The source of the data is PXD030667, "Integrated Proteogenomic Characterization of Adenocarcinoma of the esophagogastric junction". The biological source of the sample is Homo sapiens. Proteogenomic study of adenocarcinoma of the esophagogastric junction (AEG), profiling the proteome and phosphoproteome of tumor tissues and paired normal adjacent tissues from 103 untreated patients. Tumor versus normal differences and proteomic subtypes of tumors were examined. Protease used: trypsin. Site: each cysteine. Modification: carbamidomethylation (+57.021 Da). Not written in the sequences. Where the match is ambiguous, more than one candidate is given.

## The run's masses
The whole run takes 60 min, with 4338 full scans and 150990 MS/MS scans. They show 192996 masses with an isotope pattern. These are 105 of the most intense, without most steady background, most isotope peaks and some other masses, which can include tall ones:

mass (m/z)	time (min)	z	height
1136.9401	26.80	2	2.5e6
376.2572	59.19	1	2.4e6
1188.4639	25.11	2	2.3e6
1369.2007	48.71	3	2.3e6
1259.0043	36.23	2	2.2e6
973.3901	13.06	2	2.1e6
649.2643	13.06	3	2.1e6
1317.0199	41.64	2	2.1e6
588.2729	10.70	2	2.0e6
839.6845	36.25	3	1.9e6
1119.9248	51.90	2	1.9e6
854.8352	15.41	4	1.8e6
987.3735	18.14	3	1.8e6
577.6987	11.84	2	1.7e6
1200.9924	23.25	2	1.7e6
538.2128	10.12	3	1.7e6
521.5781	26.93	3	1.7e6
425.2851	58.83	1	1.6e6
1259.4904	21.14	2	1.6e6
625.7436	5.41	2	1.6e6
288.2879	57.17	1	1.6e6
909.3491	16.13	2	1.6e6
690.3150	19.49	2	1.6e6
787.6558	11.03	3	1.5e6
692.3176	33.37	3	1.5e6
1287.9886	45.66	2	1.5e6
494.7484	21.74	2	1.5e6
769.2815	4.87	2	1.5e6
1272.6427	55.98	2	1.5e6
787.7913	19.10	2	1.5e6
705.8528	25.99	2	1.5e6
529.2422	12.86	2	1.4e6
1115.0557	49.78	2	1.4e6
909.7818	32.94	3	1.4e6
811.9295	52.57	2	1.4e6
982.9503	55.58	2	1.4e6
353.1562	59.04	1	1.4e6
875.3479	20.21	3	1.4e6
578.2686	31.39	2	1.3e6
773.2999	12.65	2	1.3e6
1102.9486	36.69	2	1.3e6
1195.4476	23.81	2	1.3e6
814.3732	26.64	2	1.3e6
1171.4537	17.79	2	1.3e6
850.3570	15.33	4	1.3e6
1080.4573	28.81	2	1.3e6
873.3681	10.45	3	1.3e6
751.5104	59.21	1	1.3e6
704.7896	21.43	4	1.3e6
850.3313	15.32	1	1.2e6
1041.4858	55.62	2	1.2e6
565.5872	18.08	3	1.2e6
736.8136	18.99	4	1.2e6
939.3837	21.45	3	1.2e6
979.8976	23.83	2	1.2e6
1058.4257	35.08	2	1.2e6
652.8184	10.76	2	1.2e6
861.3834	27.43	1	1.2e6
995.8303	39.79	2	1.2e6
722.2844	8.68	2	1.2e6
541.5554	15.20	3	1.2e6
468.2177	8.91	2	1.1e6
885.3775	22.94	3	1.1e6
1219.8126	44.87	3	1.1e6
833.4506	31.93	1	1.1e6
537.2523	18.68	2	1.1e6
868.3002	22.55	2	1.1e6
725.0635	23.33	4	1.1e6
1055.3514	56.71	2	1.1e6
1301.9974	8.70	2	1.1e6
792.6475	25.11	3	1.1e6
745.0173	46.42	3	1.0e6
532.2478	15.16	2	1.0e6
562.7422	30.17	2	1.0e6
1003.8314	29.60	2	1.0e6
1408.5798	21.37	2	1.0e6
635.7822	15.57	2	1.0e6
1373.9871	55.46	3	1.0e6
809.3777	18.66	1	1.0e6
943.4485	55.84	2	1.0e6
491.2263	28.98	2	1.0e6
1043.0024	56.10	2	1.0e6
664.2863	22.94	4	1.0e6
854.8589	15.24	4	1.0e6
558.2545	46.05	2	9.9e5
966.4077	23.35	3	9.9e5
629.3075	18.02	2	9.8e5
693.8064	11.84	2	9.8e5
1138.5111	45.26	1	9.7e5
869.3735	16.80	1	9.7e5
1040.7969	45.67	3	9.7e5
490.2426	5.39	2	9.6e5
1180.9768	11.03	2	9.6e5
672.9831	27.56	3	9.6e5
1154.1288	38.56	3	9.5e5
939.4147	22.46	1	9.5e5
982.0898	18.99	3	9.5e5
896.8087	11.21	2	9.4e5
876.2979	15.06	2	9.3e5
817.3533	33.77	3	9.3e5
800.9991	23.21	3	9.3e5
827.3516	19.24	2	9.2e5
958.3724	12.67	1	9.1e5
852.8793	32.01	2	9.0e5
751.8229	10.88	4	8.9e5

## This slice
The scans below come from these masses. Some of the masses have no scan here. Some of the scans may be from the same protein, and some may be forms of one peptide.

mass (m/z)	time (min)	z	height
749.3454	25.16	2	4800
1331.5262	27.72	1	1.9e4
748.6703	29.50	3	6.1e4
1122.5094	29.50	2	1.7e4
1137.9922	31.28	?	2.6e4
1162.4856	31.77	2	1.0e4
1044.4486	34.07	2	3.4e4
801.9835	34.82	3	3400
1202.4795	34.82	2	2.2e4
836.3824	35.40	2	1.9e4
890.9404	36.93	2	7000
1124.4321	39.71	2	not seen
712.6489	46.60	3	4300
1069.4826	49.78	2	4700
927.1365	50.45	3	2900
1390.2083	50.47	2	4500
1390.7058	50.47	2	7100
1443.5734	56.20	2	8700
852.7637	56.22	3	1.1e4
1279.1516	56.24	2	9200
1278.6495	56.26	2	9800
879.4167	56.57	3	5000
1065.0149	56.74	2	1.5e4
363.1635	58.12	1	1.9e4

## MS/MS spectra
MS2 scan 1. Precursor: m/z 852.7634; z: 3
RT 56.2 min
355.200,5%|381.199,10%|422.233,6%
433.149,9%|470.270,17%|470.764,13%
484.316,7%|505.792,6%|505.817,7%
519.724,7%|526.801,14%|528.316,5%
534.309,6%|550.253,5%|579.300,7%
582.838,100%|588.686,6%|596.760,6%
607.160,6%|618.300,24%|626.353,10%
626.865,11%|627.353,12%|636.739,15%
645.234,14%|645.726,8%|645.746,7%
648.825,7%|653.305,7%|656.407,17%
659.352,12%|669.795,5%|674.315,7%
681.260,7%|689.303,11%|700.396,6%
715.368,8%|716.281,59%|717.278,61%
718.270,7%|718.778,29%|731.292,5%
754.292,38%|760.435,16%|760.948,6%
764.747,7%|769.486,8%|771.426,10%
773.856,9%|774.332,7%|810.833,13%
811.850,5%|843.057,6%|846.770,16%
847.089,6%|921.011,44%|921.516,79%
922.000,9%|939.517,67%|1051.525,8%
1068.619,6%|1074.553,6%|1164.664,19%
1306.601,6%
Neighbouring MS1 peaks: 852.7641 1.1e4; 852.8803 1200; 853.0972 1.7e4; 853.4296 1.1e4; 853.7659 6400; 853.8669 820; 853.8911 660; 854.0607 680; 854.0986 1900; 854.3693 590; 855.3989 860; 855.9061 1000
Proposed sequence: APS(ph)PPWPPQGPLSPGPGSLPLSIAR - probable
Protein: Myelin regulatory factor (MYRF, Q9Y2G1)
Fragment ions: y12^2 (582.838), y19^2+i (921.516), b6 (716.281), y19^2 (921.011), b6-H3PO4 (618.300), y12 (1164.664), y6 (656.407), precursor-H2O^3 (846.770), y13^2 (626.353), b4 (433.149), y7 (769.486), y10^2 (505.792), precursor-NH3^3 (847.089), y11^2 (534.309)

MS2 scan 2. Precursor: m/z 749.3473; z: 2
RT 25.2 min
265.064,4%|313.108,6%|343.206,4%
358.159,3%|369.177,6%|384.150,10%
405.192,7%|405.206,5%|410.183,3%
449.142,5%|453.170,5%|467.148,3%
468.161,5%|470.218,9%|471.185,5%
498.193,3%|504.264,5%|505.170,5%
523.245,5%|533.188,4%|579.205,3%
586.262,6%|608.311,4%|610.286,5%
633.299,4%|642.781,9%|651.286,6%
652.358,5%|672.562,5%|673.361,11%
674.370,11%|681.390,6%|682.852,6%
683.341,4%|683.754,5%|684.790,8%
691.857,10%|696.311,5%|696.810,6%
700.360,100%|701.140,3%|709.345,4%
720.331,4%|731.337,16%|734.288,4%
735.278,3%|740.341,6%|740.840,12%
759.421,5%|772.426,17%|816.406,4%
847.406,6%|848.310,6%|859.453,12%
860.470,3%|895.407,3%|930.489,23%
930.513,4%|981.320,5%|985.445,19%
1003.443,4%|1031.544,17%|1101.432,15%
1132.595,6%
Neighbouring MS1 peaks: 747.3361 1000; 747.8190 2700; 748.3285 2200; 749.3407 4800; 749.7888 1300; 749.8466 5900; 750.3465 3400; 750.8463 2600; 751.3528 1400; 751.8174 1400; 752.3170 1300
Proposed sequence: S(ph)PTTTASVSATAAPR - probable
Protein: ETS-related transcription factor Elf-2 (ELF2, Q15723)
Fragment ions: precursor-H3PO4^2 (700.360), y10 (930.489), y11 (1031.544), y8 (772.426), precursor-NH3^2 (740.840), y9 (859.453), y7 (673.361), b5-H3PO4 (470.218), y12 (1132.595), precursor-H2O^2 (740.341), b4-H3PO4 (369.177), b4-H2O (449.142), y13-H2O^2 (608.311), y3 (343.206), b4 (467.148)

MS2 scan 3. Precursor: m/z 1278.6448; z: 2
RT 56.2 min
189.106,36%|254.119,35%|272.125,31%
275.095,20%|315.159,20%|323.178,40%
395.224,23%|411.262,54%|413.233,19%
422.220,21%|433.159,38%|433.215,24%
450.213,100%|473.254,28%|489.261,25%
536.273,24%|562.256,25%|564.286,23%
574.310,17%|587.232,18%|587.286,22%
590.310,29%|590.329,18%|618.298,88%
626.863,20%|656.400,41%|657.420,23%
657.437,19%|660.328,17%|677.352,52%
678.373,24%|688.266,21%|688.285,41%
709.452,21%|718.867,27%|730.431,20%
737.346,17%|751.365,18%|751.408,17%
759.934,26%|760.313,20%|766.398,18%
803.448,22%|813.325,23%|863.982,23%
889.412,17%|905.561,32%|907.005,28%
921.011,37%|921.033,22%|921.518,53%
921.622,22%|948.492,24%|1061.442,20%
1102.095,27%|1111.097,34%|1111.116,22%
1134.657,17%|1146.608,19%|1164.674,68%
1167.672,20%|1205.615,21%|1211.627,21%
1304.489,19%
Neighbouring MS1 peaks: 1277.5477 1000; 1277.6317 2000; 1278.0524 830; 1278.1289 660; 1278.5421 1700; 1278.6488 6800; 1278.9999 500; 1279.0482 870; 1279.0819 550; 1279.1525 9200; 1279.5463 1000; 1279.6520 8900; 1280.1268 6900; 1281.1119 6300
Same neutral mass as scan 1, at another charge and at about the same time. Recurring here: scan 1's y6, y12 and y19^2.
Proposed sequence: APS(ph)PPWPPQGPLSPGPGSLPLSIAR - probable; APSPPWPPQGPLS(ph)PGPGSLPLSIAR - unlikely
Same sequence; the site is what is uncertain.
Protein: Myelin regulatory factor (MYRF, Q9Y2G1)
Fragment ions (top candidate): b6-H3PO4 (618.298), y12 (1164.674), y19^2+i (921.518), y6 (656.400), y19^2 (921.011), y22-H2O^2 (1102.095), y16^2 (759.934), internal-PLSP (395.224), b7 (813.325), y18-NH3^2 (863.982), y22^2 (1111.116), internal-PPQGPL (590.329), y16-NH3^2 (751.408)

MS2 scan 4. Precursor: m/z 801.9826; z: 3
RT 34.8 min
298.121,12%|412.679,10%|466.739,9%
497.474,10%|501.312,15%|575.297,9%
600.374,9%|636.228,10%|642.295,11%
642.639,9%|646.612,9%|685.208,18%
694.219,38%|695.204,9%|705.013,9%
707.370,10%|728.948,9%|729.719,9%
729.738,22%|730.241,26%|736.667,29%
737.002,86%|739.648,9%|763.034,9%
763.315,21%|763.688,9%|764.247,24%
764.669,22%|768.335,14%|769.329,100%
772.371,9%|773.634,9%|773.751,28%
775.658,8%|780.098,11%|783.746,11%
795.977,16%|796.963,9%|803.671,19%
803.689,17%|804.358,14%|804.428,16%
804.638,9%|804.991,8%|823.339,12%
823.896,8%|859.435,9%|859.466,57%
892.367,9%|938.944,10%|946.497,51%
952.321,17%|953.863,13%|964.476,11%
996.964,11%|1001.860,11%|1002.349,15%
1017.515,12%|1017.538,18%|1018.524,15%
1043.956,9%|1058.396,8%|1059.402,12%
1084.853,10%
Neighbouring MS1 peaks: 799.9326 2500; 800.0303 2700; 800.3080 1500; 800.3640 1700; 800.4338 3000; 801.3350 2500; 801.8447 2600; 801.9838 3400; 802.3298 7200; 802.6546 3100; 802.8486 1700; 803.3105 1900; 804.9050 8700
Proposed sequence: RRDS(ph)LDS(ph)S(ph)TEASGSDVVLGGR - likely; RRDS(ph)LDS(ph)ST(ph)EASGSDVVLGGR - unlikely; RRDS(ph)LDSS(ph)T(ph)EASGSDVVLGGR - unlikely
Same sequence; the site is what is uncertain.
Protein: TBC1 domain family member 30 (TBC1D30, Q9Y2I9)
Fragment ions (top candidate): precursor-H3PO4^3 (769.329), y9 (859.466), y10 (946.497), b10^2 (694.219), b11^2+i (730.241), b12-H2O^2 (764.247), b11^2 (729.738), y11 (1017.538), b10-H2O^2 (685.208), b16^2 (952.321), precursor-H2O^3 (795.977), y5 (501.312), b6 (823.339), b4^2 (298.121), b17^2 (1001.860), b7-H3PO4 (892.367), y6 (600.374), b18^2 (1058.396)

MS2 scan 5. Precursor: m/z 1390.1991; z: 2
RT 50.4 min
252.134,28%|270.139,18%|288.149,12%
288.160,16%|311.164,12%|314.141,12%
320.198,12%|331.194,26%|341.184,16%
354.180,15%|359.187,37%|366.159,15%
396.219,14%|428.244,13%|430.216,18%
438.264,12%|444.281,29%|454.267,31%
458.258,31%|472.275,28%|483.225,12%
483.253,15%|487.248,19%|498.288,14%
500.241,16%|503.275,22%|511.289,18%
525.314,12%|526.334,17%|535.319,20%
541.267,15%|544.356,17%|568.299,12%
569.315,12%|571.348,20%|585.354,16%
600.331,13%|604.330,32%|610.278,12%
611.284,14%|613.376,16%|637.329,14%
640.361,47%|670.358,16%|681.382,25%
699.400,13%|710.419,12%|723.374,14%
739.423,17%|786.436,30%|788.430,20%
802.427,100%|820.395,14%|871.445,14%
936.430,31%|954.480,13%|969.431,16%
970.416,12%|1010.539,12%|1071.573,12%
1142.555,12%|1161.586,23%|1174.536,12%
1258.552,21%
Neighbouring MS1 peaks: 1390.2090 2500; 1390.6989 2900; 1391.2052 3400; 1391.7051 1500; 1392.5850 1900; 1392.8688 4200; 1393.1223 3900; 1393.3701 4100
Proposed sequence: ISTVAVQSVNAGAPLITSTS(ph)PTTATSPK - probable
Protein: ETS-related transcription factor Elf-2 (ELF2, Q15723)
Fragment ions: y8 (802.427), y6 (604.330), b5-H2O (454.267), b8 (786.436), a5 (444.281), b5 (472.275), y3 (331.194), b7-H2O (681.382), y5 (503.275), y12 (1258.552), b6 (571.348), y9 (969.431), y9-H3PO4 (871.445), b7 (699.400)

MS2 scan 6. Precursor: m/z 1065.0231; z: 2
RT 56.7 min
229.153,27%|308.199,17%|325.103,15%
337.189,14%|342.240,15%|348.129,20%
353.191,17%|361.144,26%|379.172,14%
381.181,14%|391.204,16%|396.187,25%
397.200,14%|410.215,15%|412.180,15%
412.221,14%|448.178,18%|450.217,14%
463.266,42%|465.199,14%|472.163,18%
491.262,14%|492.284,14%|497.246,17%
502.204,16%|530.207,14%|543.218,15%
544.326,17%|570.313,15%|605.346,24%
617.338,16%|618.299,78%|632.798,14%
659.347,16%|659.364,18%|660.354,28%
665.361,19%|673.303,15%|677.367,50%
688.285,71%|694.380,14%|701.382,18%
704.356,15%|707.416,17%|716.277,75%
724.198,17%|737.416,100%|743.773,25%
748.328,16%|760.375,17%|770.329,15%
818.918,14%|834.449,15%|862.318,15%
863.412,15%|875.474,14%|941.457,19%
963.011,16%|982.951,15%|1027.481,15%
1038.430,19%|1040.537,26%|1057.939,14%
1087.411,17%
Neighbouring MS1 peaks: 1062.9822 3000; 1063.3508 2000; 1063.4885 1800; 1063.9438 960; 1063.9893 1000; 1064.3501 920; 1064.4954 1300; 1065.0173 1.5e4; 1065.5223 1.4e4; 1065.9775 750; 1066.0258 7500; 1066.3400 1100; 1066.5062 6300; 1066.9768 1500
Proposed sequence: APS(ph)PPWPPQGPLSPGPGSLPL - possible
Protein: Myelin regulatory factor (MYRF, Q9Y2G1), if the peptide is right
Fragment ions: y8 (737.416), b6-H3PO4 (618.299), b6 (716.277), a6 (688.285), y2 (229.153), internal-PGPGS (396.187), b9 (1038.430), a5 (502.204), y3 (342.240), b5 (530.207)

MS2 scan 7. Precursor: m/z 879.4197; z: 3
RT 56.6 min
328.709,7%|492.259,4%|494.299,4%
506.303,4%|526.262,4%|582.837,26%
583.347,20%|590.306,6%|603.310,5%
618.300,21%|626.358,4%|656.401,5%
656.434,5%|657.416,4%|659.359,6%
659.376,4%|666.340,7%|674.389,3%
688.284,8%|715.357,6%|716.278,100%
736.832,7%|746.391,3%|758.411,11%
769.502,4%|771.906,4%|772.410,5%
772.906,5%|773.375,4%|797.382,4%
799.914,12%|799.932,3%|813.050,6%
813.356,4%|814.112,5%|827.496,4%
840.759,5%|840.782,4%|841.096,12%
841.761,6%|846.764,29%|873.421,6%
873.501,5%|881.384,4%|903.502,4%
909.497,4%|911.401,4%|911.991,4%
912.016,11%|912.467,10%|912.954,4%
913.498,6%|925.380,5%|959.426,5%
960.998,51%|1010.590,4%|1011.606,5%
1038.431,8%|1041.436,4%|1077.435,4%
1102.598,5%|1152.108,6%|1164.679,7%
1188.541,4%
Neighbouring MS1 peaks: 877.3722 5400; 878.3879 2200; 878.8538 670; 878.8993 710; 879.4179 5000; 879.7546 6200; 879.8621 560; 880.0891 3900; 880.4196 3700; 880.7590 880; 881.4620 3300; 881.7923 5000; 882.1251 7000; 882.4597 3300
Compared with scan 3, the neutral mass is about 79.96 Da heavier. Shared peaks include scan 3's y6 and y12. Shifted by that mass, divided by the ion's charge: scan 3's y16^2 to 799.914, y19^2 to 960.998.
Proposed sequence: APS(ph)PPWPPQGPLS(ph)PGPGSLPLSIAR - probable
Protein: Myelin regulatory factor (MYRF, Q9Y2G1)
Fragment ions: b6 (716.278), y19^2 (960.998), precursor-H3PO4^3 (846.764), y12^2 (582.837), b6-H3PO4 (618.300), y16^2 (799.914), y19-H3PO4^2 (912.016), y18^2 (912.467), a6 (688.284), b9 (1038.431), y12 (1164.679), y6^2 (328.709), y13^2 (666.340), precursor-H2O^3 (873.421), b7-H3PO4 (715.357), y6 (656.401), b10-H2O (1077.435), y7 (769.502), y10 (1010.590)

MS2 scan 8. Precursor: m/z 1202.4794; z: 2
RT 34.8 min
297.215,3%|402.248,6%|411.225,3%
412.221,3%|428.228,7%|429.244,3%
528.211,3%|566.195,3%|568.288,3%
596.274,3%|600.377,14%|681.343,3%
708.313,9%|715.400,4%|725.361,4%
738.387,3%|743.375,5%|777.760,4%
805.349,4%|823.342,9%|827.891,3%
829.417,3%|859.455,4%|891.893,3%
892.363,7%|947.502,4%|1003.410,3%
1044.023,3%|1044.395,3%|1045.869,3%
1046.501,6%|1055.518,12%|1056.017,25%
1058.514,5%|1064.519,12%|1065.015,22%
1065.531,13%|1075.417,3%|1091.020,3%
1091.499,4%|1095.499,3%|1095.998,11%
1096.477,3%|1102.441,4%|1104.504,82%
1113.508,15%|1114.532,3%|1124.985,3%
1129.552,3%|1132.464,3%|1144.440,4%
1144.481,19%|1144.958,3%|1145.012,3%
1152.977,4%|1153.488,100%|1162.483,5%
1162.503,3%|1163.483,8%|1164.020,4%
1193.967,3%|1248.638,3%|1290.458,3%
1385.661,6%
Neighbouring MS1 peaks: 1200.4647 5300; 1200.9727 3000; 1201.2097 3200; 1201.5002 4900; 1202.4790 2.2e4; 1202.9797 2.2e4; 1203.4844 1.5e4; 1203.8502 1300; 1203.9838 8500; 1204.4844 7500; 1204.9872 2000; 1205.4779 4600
Proposed sequence: RRDS(ph)LDS(ph)STEAS(ph)GSDVVLGGR - possible; RRDS(ph)LDS(ph)S(ph)TEASGSDVVLGGR - unlikely; RRDS(ph)LDSS(ph)TEAS(ph)GSDVVLGGR - unlikely; RRDS(ph)LDS(ph)ST(ph)EASGSDVVLGGR - unlikely
Same sequence; the site is what is uncertain.
Protein: TBC1 domain family member 30 (TBC1D30, Q9Y2I9), if the peptide is right
Fragment ions (top candidate): precursor-H3PO4^2 (1153.488), y6 (600.377), b5 (708.313), b6 (823.342), b7-H3PO4 (892.363), b3 (428.228), y4 (402.248), y9 (859.455), y7 (715.400), b6-H3PO4 (725.361), b10-NH3 (1290.458), precursor-NH3^2 (1193.967), y20-H3PO4^2 (1075.417)

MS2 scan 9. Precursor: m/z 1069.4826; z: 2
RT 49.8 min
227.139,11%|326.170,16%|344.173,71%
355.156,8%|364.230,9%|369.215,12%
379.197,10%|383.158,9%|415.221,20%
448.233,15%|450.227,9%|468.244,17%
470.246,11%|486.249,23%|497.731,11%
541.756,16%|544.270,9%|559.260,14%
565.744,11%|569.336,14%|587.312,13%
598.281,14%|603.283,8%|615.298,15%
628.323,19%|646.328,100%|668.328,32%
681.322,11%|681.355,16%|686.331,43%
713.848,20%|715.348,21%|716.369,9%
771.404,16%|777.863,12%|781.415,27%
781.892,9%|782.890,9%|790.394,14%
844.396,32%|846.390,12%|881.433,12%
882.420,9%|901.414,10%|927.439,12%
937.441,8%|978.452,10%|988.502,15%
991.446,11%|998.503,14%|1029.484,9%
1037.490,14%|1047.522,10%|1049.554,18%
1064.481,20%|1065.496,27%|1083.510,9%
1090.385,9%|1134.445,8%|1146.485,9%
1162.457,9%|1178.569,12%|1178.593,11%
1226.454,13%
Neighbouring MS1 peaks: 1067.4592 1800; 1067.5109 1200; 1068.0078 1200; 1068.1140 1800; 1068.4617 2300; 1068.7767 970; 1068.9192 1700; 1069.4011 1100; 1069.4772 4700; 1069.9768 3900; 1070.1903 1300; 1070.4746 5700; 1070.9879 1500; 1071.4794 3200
Proposed sequence: TIEAAEALLHM(ox)ES(ph)PTCLR - confident
Protein: ETS-related transcription factor Elf-2 (ELF2, Q15723)
Fragment ions: y5 (646.328), b3 (344.173), b7 (686.331), b7-H2O (668.328), y7-H3PO4 (844.396), b8-H2O (781.415), b5 (486.249), y6-H3PO4 (715.348), b4 (415.221), y5-H2O (628.323), b10 (1049.554), b5-H2O (468.244), b3-H2O (326.170), y3 (448.233), b6 (615.298), y9 (1226.454), y13-H3PO4^2 (777.863), b11-H2O (1178.593), y8-H3PO4 (991.446), internal-LLH (364.230), y9-CH4SO (1162.457)

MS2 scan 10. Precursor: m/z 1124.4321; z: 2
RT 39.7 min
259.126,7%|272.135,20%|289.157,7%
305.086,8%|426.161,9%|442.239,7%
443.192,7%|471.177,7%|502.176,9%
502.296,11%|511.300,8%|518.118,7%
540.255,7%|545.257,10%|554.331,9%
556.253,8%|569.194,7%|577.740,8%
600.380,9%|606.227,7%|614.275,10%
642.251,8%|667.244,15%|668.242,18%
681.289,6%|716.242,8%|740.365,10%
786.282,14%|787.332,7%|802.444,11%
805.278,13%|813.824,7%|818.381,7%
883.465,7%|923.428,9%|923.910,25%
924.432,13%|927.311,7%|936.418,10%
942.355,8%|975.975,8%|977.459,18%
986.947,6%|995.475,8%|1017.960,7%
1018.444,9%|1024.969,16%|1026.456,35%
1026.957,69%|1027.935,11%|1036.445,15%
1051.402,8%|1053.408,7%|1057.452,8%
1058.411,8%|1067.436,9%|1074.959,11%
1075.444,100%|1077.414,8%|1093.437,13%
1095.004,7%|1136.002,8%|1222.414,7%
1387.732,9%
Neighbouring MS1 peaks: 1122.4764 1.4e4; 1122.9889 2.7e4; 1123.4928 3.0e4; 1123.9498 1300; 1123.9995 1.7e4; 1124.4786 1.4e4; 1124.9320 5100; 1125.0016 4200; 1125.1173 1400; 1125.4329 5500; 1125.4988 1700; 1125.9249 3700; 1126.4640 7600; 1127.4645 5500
Proposed sequence: RDS(ph)LDS(ph)STEAS(ph)GSDVVLGGR - unlikely; RDS(ph)LDSS(ph)TEAS(ph)GSDVVLGGR - unlikely; RDS(ph)LDS(ph)STEASGS(ph)DVVLGGR - unlikely; RDS(ph)LDSSTEAS(ph)GS(ph)DVVLGGR - unlikely
Same sequence; the site is what is uncertain.
Protein: TBC1 domain family member 30 (TBC1D30, Q9Y2I9), if the peptide is right
Fragment ions (top candidate): precursor-H3PO4^2 (1075.444), y10 (1026.456), b2 (272.135), b5 (667.244), y8 (802.444), y6 (600.380), b9-H3PO4 (1053.408), b10 (1222.414), y3 (289.157), y11-H2O^2 (540.255)

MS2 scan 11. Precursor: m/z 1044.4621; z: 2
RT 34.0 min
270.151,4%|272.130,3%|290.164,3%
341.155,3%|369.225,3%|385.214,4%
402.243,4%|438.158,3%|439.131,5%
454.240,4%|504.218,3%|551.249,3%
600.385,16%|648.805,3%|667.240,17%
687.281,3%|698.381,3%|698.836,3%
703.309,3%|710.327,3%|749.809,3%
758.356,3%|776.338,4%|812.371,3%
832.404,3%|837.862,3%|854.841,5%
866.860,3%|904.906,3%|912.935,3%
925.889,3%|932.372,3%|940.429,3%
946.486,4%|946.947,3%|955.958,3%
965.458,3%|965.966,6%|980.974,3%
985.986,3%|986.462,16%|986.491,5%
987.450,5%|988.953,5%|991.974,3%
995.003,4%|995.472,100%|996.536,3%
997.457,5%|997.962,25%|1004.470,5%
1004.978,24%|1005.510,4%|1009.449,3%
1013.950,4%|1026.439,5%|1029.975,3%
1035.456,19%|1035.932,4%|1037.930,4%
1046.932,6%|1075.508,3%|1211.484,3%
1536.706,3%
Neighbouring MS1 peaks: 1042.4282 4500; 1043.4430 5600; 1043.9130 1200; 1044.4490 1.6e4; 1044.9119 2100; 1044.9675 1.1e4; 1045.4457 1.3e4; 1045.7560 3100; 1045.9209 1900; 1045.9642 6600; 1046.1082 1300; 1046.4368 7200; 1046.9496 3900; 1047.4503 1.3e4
Proposed sequence: RDS(ph)LDSSTEASGSDVVLGGR - probable
Protein: TBC1 domain family member 30 (TBC1D30, Q9Y2I9)
Fragment ions: precursor-H3PO4^2 (995.472), precursor-H2O^2 (1035.456), b5 (667.240), y6 (600.385), b3 (439.131), y4-NH3 (385.214), y4 (402.243), b4-H3PO4 (454.240), y10 (946.486), b3-H3PO4 (341.155), y16 (1536.706), y7-NH3 (698.381)

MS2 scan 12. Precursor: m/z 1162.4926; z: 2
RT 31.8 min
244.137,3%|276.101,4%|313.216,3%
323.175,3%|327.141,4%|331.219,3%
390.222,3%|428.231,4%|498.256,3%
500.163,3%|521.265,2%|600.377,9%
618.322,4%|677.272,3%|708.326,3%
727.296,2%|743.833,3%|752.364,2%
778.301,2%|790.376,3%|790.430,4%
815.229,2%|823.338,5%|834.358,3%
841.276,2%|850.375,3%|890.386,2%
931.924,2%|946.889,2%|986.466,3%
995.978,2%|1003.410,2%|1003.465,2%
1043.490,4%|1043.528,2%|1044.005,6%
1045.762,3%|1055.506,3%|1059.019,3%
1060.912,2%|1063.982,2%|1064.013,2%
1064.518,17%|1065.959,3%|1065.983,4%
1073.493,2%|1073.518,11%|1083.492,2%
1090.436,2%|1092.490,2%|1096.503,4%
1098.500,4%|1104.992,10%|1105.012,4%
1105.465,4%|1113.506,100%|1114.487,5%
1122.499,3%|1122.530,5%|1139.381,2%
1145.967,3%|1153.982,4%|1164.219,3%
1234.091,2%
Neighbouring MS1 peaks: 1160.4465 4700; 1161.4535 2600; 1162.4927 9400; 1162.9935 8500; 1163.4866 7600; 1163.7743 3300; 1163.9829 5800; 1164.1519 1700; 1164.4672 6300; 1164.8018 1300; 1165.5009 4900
Proposed sequence: RRDS(ph)LDSSTEASGS(ph)DVVLGGR - unlikely; RRDS(ph)LDSSTEAS(ph)GSDVVLGGR - unlikely; RRDS(ph)LDSS(ph)TEASGSDVVLGGR - unlikely; RRDS(ph)LDS(ph)STEASGSDVVLGGR - unlikely
Same sequence; the site is what is uncertain.
Protein: TBC1 domain family member 30 (TBC1D30, Q9Y2I9), if the peptide is right
Fragment ions (top candidate): precursor-H3PO4^2 (1113.506), y6 (600.377), b6 (823.338), precursor-NH3^2 (1153.982), b3 (428.231), b2 (313.216), b5 (708.326)

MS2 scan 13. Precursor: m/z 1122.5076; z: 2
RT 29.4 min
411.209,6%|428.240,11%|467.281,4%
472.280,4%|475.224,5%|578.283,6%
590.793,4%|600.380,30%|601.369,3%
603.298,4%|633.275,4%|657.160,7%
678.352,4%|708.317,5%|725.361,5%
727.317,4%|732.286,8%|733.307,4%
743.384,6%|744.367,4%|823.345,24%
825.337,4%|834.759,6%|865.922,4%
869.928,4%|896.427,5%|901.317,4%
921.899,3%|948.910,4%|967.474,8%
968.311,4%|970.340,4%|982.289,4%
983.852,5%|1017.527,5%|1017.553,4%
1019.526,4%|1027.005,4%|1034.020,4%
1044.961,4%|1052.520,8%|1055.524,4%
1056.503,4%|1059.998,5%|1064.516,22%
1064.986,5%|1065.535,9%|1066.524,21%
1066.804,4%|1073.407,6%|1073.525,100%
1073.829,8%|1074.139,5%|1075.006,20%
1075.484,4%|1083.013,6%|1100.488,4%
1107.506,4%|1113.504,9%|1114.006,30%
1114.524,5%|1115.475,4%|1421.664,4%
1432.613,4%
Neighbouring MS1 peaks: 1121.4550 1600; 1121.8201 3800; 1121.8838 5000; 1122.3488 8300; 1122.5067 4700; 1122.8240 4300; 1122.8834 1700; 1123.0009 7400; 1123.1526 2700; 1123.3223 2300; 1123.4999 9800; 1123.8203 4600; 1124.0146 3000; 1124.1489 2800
Proposed sequence: RRDS(ph)LDSSTEASGSDVVLGGR - likely
Protein: TBC1 domain family member 30 (TBC1D30, Q9Y2I9), if the peptide is right
Fragment ions: precursor-H3PO4^2 (1073.525), precursor-NH3^2 (1114.006), y6 (600.380), b6 (823.345), b3 (428.240), precursor-H2O^2 (1113.504), b3-NH3 (411.209), b5 (708.317), y11 (1017.527), b6-H3PO4 (725.361), b17^2 (921.899)

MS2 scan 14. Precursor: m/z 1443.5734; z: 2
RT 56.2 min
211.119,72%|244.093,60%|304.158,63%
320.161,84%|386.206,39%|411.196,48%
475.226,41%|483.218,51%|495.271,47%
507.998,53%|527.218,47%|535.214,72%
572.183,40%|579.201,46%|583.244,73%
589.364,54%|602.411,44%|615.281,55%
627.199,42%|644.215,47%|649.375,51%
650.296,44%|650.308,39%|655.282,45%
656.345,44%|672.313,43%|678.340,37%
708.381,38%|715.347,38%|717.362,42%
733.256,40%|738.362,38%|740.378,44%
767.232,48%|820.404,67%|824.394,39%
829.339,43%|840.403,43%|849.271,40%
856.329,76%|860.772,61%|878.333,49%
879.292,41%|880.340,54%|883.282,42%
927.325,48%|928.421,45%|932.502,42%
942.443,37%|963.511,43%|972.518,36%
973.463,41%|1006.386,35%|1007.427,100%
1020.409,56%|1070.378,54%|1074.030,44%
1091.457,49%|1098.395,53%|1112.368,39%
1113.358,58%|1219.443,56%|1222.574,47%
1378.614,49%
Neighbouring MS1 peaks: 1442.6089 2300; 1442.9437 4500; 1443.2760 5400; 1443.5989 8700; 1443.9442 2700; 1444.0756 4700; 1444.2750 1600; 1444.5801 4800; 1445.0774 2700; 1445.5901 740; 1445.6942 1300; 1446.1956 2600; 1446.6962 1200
Proposed sequence: ARDS(ph)DEENDPDDEDAVVNAVGCLGPF - probable
Protein: TBC1 domain family member 30 (TBC1D30, Q9Y2I9)
Fragment ions: y3 (320.161), b2-NH3 (211.119), y8 (820.404), b19-H3PO4^2 (1020.409), b16-H3PO4^2 (878.333), b16^2 (927.325), b5-H3PO4 (527.218), y6 (650.296), b7 (883.282), b9 (1112.368)

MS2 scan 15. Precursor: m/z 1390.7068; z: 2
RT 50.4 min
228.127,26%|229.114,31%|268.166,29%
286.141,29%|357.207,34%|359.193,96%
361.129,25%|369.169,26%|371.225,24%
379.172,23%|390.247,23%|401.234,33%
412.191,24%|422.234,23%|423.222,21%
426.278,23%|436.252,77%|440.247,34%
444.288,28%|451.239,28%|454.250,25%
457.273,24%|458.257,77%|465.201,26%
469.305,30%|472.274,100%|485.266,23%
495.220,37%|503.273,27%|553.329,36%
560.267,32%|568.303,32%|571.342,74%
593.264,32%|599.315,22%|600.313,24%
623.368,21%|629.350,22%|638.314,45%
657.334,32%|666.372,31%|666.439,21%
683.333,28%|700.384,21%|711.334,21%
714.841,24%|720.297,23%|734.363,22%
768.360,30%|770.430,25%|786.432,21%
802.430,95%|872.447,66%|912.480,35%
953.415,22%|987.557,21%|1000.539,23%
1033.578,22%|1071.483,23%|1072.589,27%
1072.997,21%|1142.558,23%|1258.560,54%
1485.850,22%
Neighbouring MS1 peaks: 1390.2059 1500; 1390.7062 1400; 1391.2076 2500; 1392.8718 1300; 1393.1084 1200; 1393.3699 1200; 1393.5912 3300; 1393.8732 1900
Proposed sequence: ISTVAVQSVNAGAPLITSTS(ph)PTTATSPK with an M+1 precursor - possible
Protein: ETS-related transcription factor Elf-2 (ELF2, Q15723), if the peptide is right
Fragment ions: b5 (472.274), internal-STVA (359.193), y8 (802.430), b6 (571.342), y12 (1258.560), b6-H2O (553.329), b4 (401.234), y5 (503.273), internal-TVAV (371.225), y5-H2O (485.266), y14-NH3^2 (734.363), b8 (786.432)

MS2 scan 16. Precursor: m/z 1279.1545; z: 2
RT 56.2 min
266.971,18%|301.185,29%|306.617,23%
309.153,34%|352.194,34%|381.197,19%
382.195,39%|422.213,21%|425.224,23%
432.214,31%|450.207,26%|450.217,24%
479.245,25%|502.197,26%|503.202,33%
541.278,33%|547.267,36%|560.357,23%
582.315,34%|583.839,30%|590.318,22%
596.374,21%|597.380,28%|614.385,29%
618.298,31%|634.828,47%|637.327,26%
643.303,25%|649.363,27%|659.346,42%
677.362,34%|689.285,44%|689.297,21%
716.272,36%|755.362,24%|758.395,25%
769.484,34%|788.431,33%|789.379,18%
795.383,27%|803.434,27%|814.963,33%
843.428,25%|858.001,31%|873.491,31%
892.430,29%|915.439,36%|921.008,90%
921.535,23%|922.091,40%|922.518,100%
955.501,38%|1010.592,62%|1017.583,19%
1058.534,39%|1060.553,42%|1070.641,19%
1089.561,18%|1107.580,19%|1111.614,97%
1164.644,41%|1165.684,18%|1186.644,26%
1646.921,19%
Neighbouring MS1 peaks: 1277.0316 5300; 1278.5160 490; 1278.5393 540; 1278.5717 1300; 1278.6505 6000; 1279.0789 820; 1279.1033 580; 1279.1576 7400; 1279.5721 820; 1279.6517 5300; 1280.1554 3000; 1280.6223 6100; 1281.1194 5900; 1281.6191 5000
Proposed sequence: APS(ph)PPWPPQGPLSPGPGSLPLSIAR with an M+1 precursor - possible
Protein: Myelin regulatory factor (MYRF, Q9Y2G1), if the peptide is right
Fragment ions: y19^2 (921.008), y10 (1010.592), b6 (716.272), y7 (769.484), b5-H3PO4 (432.214), b6-H3PO4 (618.298), y17 (1646.921)

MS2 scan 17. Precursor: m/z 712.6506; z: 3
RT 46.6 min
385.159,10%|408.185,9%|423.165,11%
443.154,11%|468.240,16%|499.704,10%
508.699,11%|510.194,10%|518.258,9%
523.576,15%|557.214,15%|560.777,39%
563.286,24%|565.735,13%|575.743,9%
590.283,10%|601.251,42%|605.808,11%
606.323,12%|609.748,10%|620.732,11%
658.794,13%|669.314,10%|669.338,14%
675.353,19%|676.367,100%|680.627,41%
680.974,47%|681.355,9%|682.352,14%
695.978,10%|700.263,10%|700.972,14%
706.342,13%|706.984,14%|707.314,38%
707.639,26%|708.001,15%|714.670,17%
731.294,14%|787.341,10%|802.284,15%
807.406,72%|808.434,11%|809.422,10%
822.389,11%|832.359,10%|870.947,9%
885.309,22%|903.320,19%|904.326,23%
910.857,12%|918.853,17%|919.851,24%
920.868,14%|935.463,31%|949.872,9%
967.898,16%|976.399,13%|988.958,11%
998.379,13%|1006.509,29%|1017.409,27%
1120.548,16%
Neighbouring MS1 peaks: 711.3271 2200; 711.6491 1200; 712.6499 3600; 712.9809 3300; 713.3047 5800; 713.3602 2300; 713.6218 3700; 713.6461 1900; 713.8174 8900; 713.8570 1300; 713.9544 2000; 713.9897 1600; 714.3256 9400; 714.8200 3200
Proposed sequence: no reliable match

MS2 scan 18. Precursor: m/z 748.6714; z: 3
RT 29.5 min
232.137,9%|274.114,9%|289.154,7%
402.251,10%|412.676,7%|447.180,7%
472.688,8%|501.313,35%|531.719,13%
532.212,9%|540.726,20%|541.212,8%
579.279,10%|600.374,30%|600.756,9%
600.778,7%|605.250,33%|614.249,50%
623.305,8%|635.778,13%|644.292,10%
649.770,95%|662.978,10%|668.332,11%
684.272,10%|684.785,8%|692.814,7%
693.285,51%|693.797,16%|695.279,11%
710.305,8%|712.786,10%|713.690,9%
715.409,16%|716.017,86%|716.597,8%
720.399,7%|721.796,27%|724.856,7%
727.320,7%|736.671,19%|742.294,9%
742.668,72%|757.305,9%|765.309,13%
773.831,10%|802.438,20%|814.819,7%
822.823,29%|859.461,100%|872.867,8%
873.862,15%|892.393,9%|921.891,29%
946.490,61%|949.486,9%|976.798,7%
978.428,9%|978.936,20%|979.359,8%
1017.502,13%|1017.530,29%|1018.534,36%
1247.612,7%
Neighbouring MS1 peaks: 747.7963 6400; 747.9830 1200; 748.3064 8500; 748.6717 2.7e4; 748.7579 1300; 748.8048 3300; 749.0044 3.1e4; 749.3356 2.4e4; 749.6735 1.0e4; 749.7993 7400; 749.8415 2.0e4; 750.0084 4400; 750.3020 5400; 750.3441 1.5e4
Proposed sequence: RRDSLDSS(ph)TEASGSDVVLGGR - possible; RRDSLDS(ph)STEASGSDVVLGGR - unlikely; RRDS(ph)LDSSTEASGSDVVLGGR - unlikely
Same sequence; the site is what is uncertain.
Protein: TBC1 domain family member 30 (TBC1D30, Q9Y2I9)
Fragment ions (top candidate): y9 (859.461), b11^2 (649.770), precursor-H3PO4^3 (716.017), precursor-H2O^3 (742.668), y10 (946.490), b12^2 (693.285), b10^2 (614.249), y11+i (1018.534), y5 (501.313), b10-H2O^2 (605.250), y6 (600.374), b15^2 (822.823), y11 (1017.530), b17^2 (921.891), b13^2 (721.796), b9-H2O^2 (540.726), b18^2+i (978.936), y8 (802.438), y7 (715.409), b14^2 (765.309), b12-H2O^2 (684.272), b12-H3PO4^2 (644.292), b15-H3PO4^2 (773.831), b13-H2O^2 (712.786), y4 (402.251), y2 (232.137), b18^2 (978.428), b9-NH3^2 (541.212), y13 (1247.612), b11-H3PO4^2 (600.778)

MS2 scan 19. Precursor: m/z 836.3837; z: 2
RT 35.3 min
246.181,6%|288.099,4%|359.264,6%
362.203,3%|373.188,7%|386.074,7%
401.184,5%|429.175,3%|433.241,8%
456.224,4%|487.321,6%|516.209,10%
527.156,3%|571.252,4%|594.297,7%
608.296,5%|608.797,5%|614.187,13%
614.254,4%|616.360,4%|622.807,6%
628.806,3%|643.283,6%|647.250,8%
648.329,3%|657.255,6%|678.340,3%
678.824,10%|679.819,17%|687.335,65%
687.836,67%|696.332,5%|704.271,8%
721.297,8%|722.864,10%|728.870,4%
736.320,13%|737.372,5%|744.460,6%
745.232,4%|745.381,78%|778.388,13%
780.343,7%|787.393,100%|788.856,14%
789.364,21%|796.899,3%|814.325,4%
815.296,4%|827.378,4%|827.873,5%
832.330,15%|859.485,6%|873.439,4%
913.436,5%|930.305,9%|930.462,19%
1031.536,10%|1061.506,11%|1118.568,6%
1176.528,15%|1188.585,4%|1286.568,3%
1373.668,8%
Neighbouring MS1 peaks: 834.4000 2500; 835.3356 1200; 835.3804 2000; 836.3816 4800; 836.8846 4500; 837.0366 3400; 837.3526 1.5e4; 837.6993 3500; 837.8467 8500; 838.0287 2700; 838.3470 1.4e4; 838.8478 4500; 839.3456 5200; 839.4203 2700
Proposed sequence: TVWS(ph)SGDDKEQLVK - confident
Protein: Kunitz-type protease inhibitor 2 (SPINT2, O43291)
Fragment ions: precursor-H3PO4^2 (787.393), y12-H3PO4^2+i (687.836), y12-H3PO4^2 (687.335), y12^2 (736.320), y9 (1031.536), y12-H3PO4 (1373.668), y11-H3PO4^2 (594.297), y10 (1118.568), y11^2 (643.283), y4 (487.321), y7 (859.485), b11^2 (657.255), y6 (744.460), y3 (359.264), y2 (246.181), precursor-NH3^2 (827.873), b4-H3PO4 (456.224), precursor-H2O^2 (827.378), y5 (616.360)

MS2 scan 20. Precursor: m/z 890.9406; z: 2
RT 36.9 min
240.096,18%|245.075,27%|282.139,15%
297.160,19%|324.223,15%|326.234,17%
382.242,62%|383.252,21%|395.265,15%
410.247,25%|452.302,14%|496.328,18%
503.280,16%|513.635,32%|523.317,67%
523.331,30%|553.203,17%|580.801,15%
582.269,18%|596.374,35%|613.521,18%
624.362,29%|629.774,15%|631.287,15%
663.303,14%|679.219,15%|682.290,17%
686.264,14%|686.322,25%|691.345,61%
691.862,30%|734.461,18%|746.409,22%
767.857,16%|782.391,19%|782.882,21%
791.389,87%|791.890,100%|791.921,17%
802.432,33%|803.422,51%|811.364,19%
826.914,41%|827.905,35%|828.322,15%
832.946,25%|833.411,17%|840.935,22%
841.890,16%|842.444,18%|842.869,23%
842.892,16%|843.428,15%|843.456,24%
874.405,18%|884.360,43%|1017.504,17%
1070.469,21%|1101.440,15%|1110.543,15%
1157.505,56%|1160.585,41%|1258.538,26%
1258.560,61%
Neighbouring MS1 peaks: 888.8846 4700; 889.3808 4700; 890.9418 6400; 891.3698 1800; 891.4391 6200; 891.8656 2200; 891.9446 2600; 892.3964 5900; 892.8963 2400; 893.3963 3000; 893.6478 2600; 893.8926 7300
Compared with scan 5, the neutral mass is about 998.52 Da lighter. The peaks in common include scan 5's y5, y8 and y12.
Proposed sequence: AGAPLITSTS(ph)PTTATSPK - likely; AGAPLITST(ph)SPTTATSPK - unlikely; AGAPLITS(ph)TSPTTATSPK - unlikely
Same sequence; the site is what is uncertain.
Protein: ETS-related transcription factor Elf-2 (ELF2, Q15723)
Fragment ions (top candidate): y15^2+i (791.890), y15^2 (791.389), a5 (382.242), y12 (1258.560), y11 (1157.505), y12-H3PO4 (1160.585), y16^2 (826.914), a7 (596.374), y8 (802.432), b6 (523.331), b7 (624.362), b5 (410.247), y13^2 (686.322), y10 (1070.469), y15-NH3^2 (782.882), b4 (297.160), y15-H2O^2 (782.391), y5 (503.280), internal-APLI (395.265), y12-H3PO4^2 (580.801), y12^2 (629.774)

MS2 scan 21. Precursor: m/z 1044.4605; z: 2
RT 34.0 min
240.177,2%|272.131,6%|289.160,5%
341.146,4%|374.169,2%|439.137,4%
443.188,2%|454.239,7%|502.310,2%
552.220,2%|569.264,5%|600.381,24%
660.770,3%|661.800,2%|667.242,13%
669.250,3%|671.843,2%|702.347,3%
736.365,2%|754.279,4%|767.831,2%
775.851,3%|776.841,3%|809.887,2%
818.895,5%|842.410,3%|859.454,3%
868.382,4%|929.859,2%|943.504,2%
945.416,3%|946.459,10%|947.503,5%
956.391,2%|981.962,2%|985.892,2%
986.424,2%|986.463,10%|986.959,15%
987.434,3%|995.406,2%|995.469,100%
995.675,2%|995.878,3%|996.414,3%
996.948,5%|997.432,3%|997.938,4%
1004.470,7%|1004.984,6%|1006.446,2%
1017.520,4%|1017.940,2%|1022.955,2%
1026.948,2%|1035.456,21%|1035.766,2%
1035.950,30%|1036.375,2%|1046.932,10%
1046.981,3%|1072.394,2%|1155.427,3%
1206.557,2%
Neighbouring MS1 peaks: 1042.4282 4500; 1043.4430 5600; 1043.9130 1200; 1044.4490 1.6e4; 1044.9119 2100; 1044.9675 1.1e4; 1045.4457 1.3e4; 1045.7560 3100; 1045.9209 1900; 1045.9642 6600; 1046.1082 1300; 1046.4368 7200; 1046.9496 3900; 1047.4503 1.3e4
The same precursor as scan 11 and at about the same time. Shared peaks include that scan's b3, b5 and y6.
Proposed sequence: RDS(ph)LDSSTEASGSDVVLGGR - probable
Protein: TBC1 domain family member 30 (TBC1D30, Q9Y2I9)
Fragment ions: precursor-H3PO4^2 (995.469), precursor-NH3^2 (1035.950), y6 (600.381), precursor-H2O^2 (1035.456), b5 (667.242), b4-H3PO4 (454.239), b2 (272.131), y3 (289.160), b5-H3PO4 (569.264), y11 (1017.520), b6 (754.279), b3 (439.137), y9 (859.454), y15-H2O^2 (702.347), b4 (552.220)

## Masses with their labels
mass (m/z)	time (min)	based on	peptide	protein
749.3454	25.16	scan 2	S(ph)PTTTASVSATAAPR	ELF2
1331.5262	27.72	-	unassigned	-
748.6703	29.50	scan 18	RRDSLDSS(ph)TEASGSDVVLGGR (site uncertain)	TBC1D30
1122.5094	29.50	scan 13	RRDS(ph)LDSSTEASGSDVVLGGR (uncertain)	TBC1D30, if the peptide is right
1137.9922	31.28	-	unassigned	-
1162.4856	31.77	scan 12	RRDS(ph)LDSSTEASGS(ph)DVVLGGR (only a guess)	TBC1D30, if the peptide is right
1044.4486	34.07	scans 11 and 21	RDS(ph)LDSSTEASGSDVVLGGR	TBC1D30
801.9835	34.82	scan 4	RRDS(ph)LDS(ph)S(ph)TEASGSDVVLGGR (site uncertain)	TBC1D30
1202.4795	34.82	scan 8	RRDS(ph)LDS(ph)STEAS(ph)GSDVVLGGR (only a guess)	TBC1D30, if the peptide is right
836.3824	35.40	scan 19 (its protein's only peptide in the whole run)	TVWS(ph)SGDDKEQLVK	SPINT2 (rests on one peptide)
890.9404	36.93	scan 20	AGAPLITSTS(ph)PTTATSPK (site uncertain)	ELF2
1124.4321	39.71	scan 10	RDS(ph)LDS(ph)STEAS(ph)GSDVVLGGR (only a guess)	TBC1D30, if the peptide is right
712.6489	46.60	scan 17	unassigned	-
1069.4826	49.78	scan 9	TIEAAEALLHM(ox)ES(ph)PTCLR	ELF2
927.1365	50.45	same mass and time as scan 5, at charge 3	ISTVAVQSVNAGAPLITSTS(ph)PTTATSPK	ELF2
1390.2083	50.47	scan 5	ISTVAVQSVNAGAPLITSTS(ph)PTTATSPK	ELF2
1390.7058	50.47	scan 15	ISTVAVQSVNAGAPLITSTS(ph)PTTATSPK with an M+1 precursor (only a guess)	ELF2, if the peptide is right
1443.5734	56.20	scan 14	ARDS(ph)DEENDPDDEDAVVNAVGCLGPF	TBC1D30
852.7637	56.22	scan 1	APS(ph)PPWPPQGPLSPGPGSLPLSIAR	MYRF
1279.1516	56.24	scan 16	APS(ph)PPWPPQGPLSPGPGSLPLSIAR with an M+1 precursor (uncertain)	MYRF, if the peptide is right
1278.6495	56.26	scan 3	APS(ph)PPWPPQGPLSPGPGSLPLSIAR (site uncertain)	MYRF
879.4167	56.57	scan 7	APS(ph)PPWPPQGPLS(ph)PGPGSLPLSIAR	MYRF
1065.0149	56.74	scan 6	APS(ph)PPWPPQGPLSPGPGSLPL (only a guess)	MYRF, if the peptide is right
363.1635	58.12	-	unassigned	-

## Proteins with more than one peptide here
- Scans 2, 5, 9 and 20: 4 peptides of ETS-related transcription factor Elf-2 (ELF2, Q15723). These scans cover residues 95-112, 372-386 and 405-432 of its 593 residues. Scan 15 may belong here too.
- Scans 4, 11, 14, 18 and 21: 3 peptides of TBC1 domain family member 30 (TBC1D30, Q9Y2I9). These scans cover residues 111-131 and 552-577 of its 924 residues. Scans 8, 10, 12 and 13 may belong here too.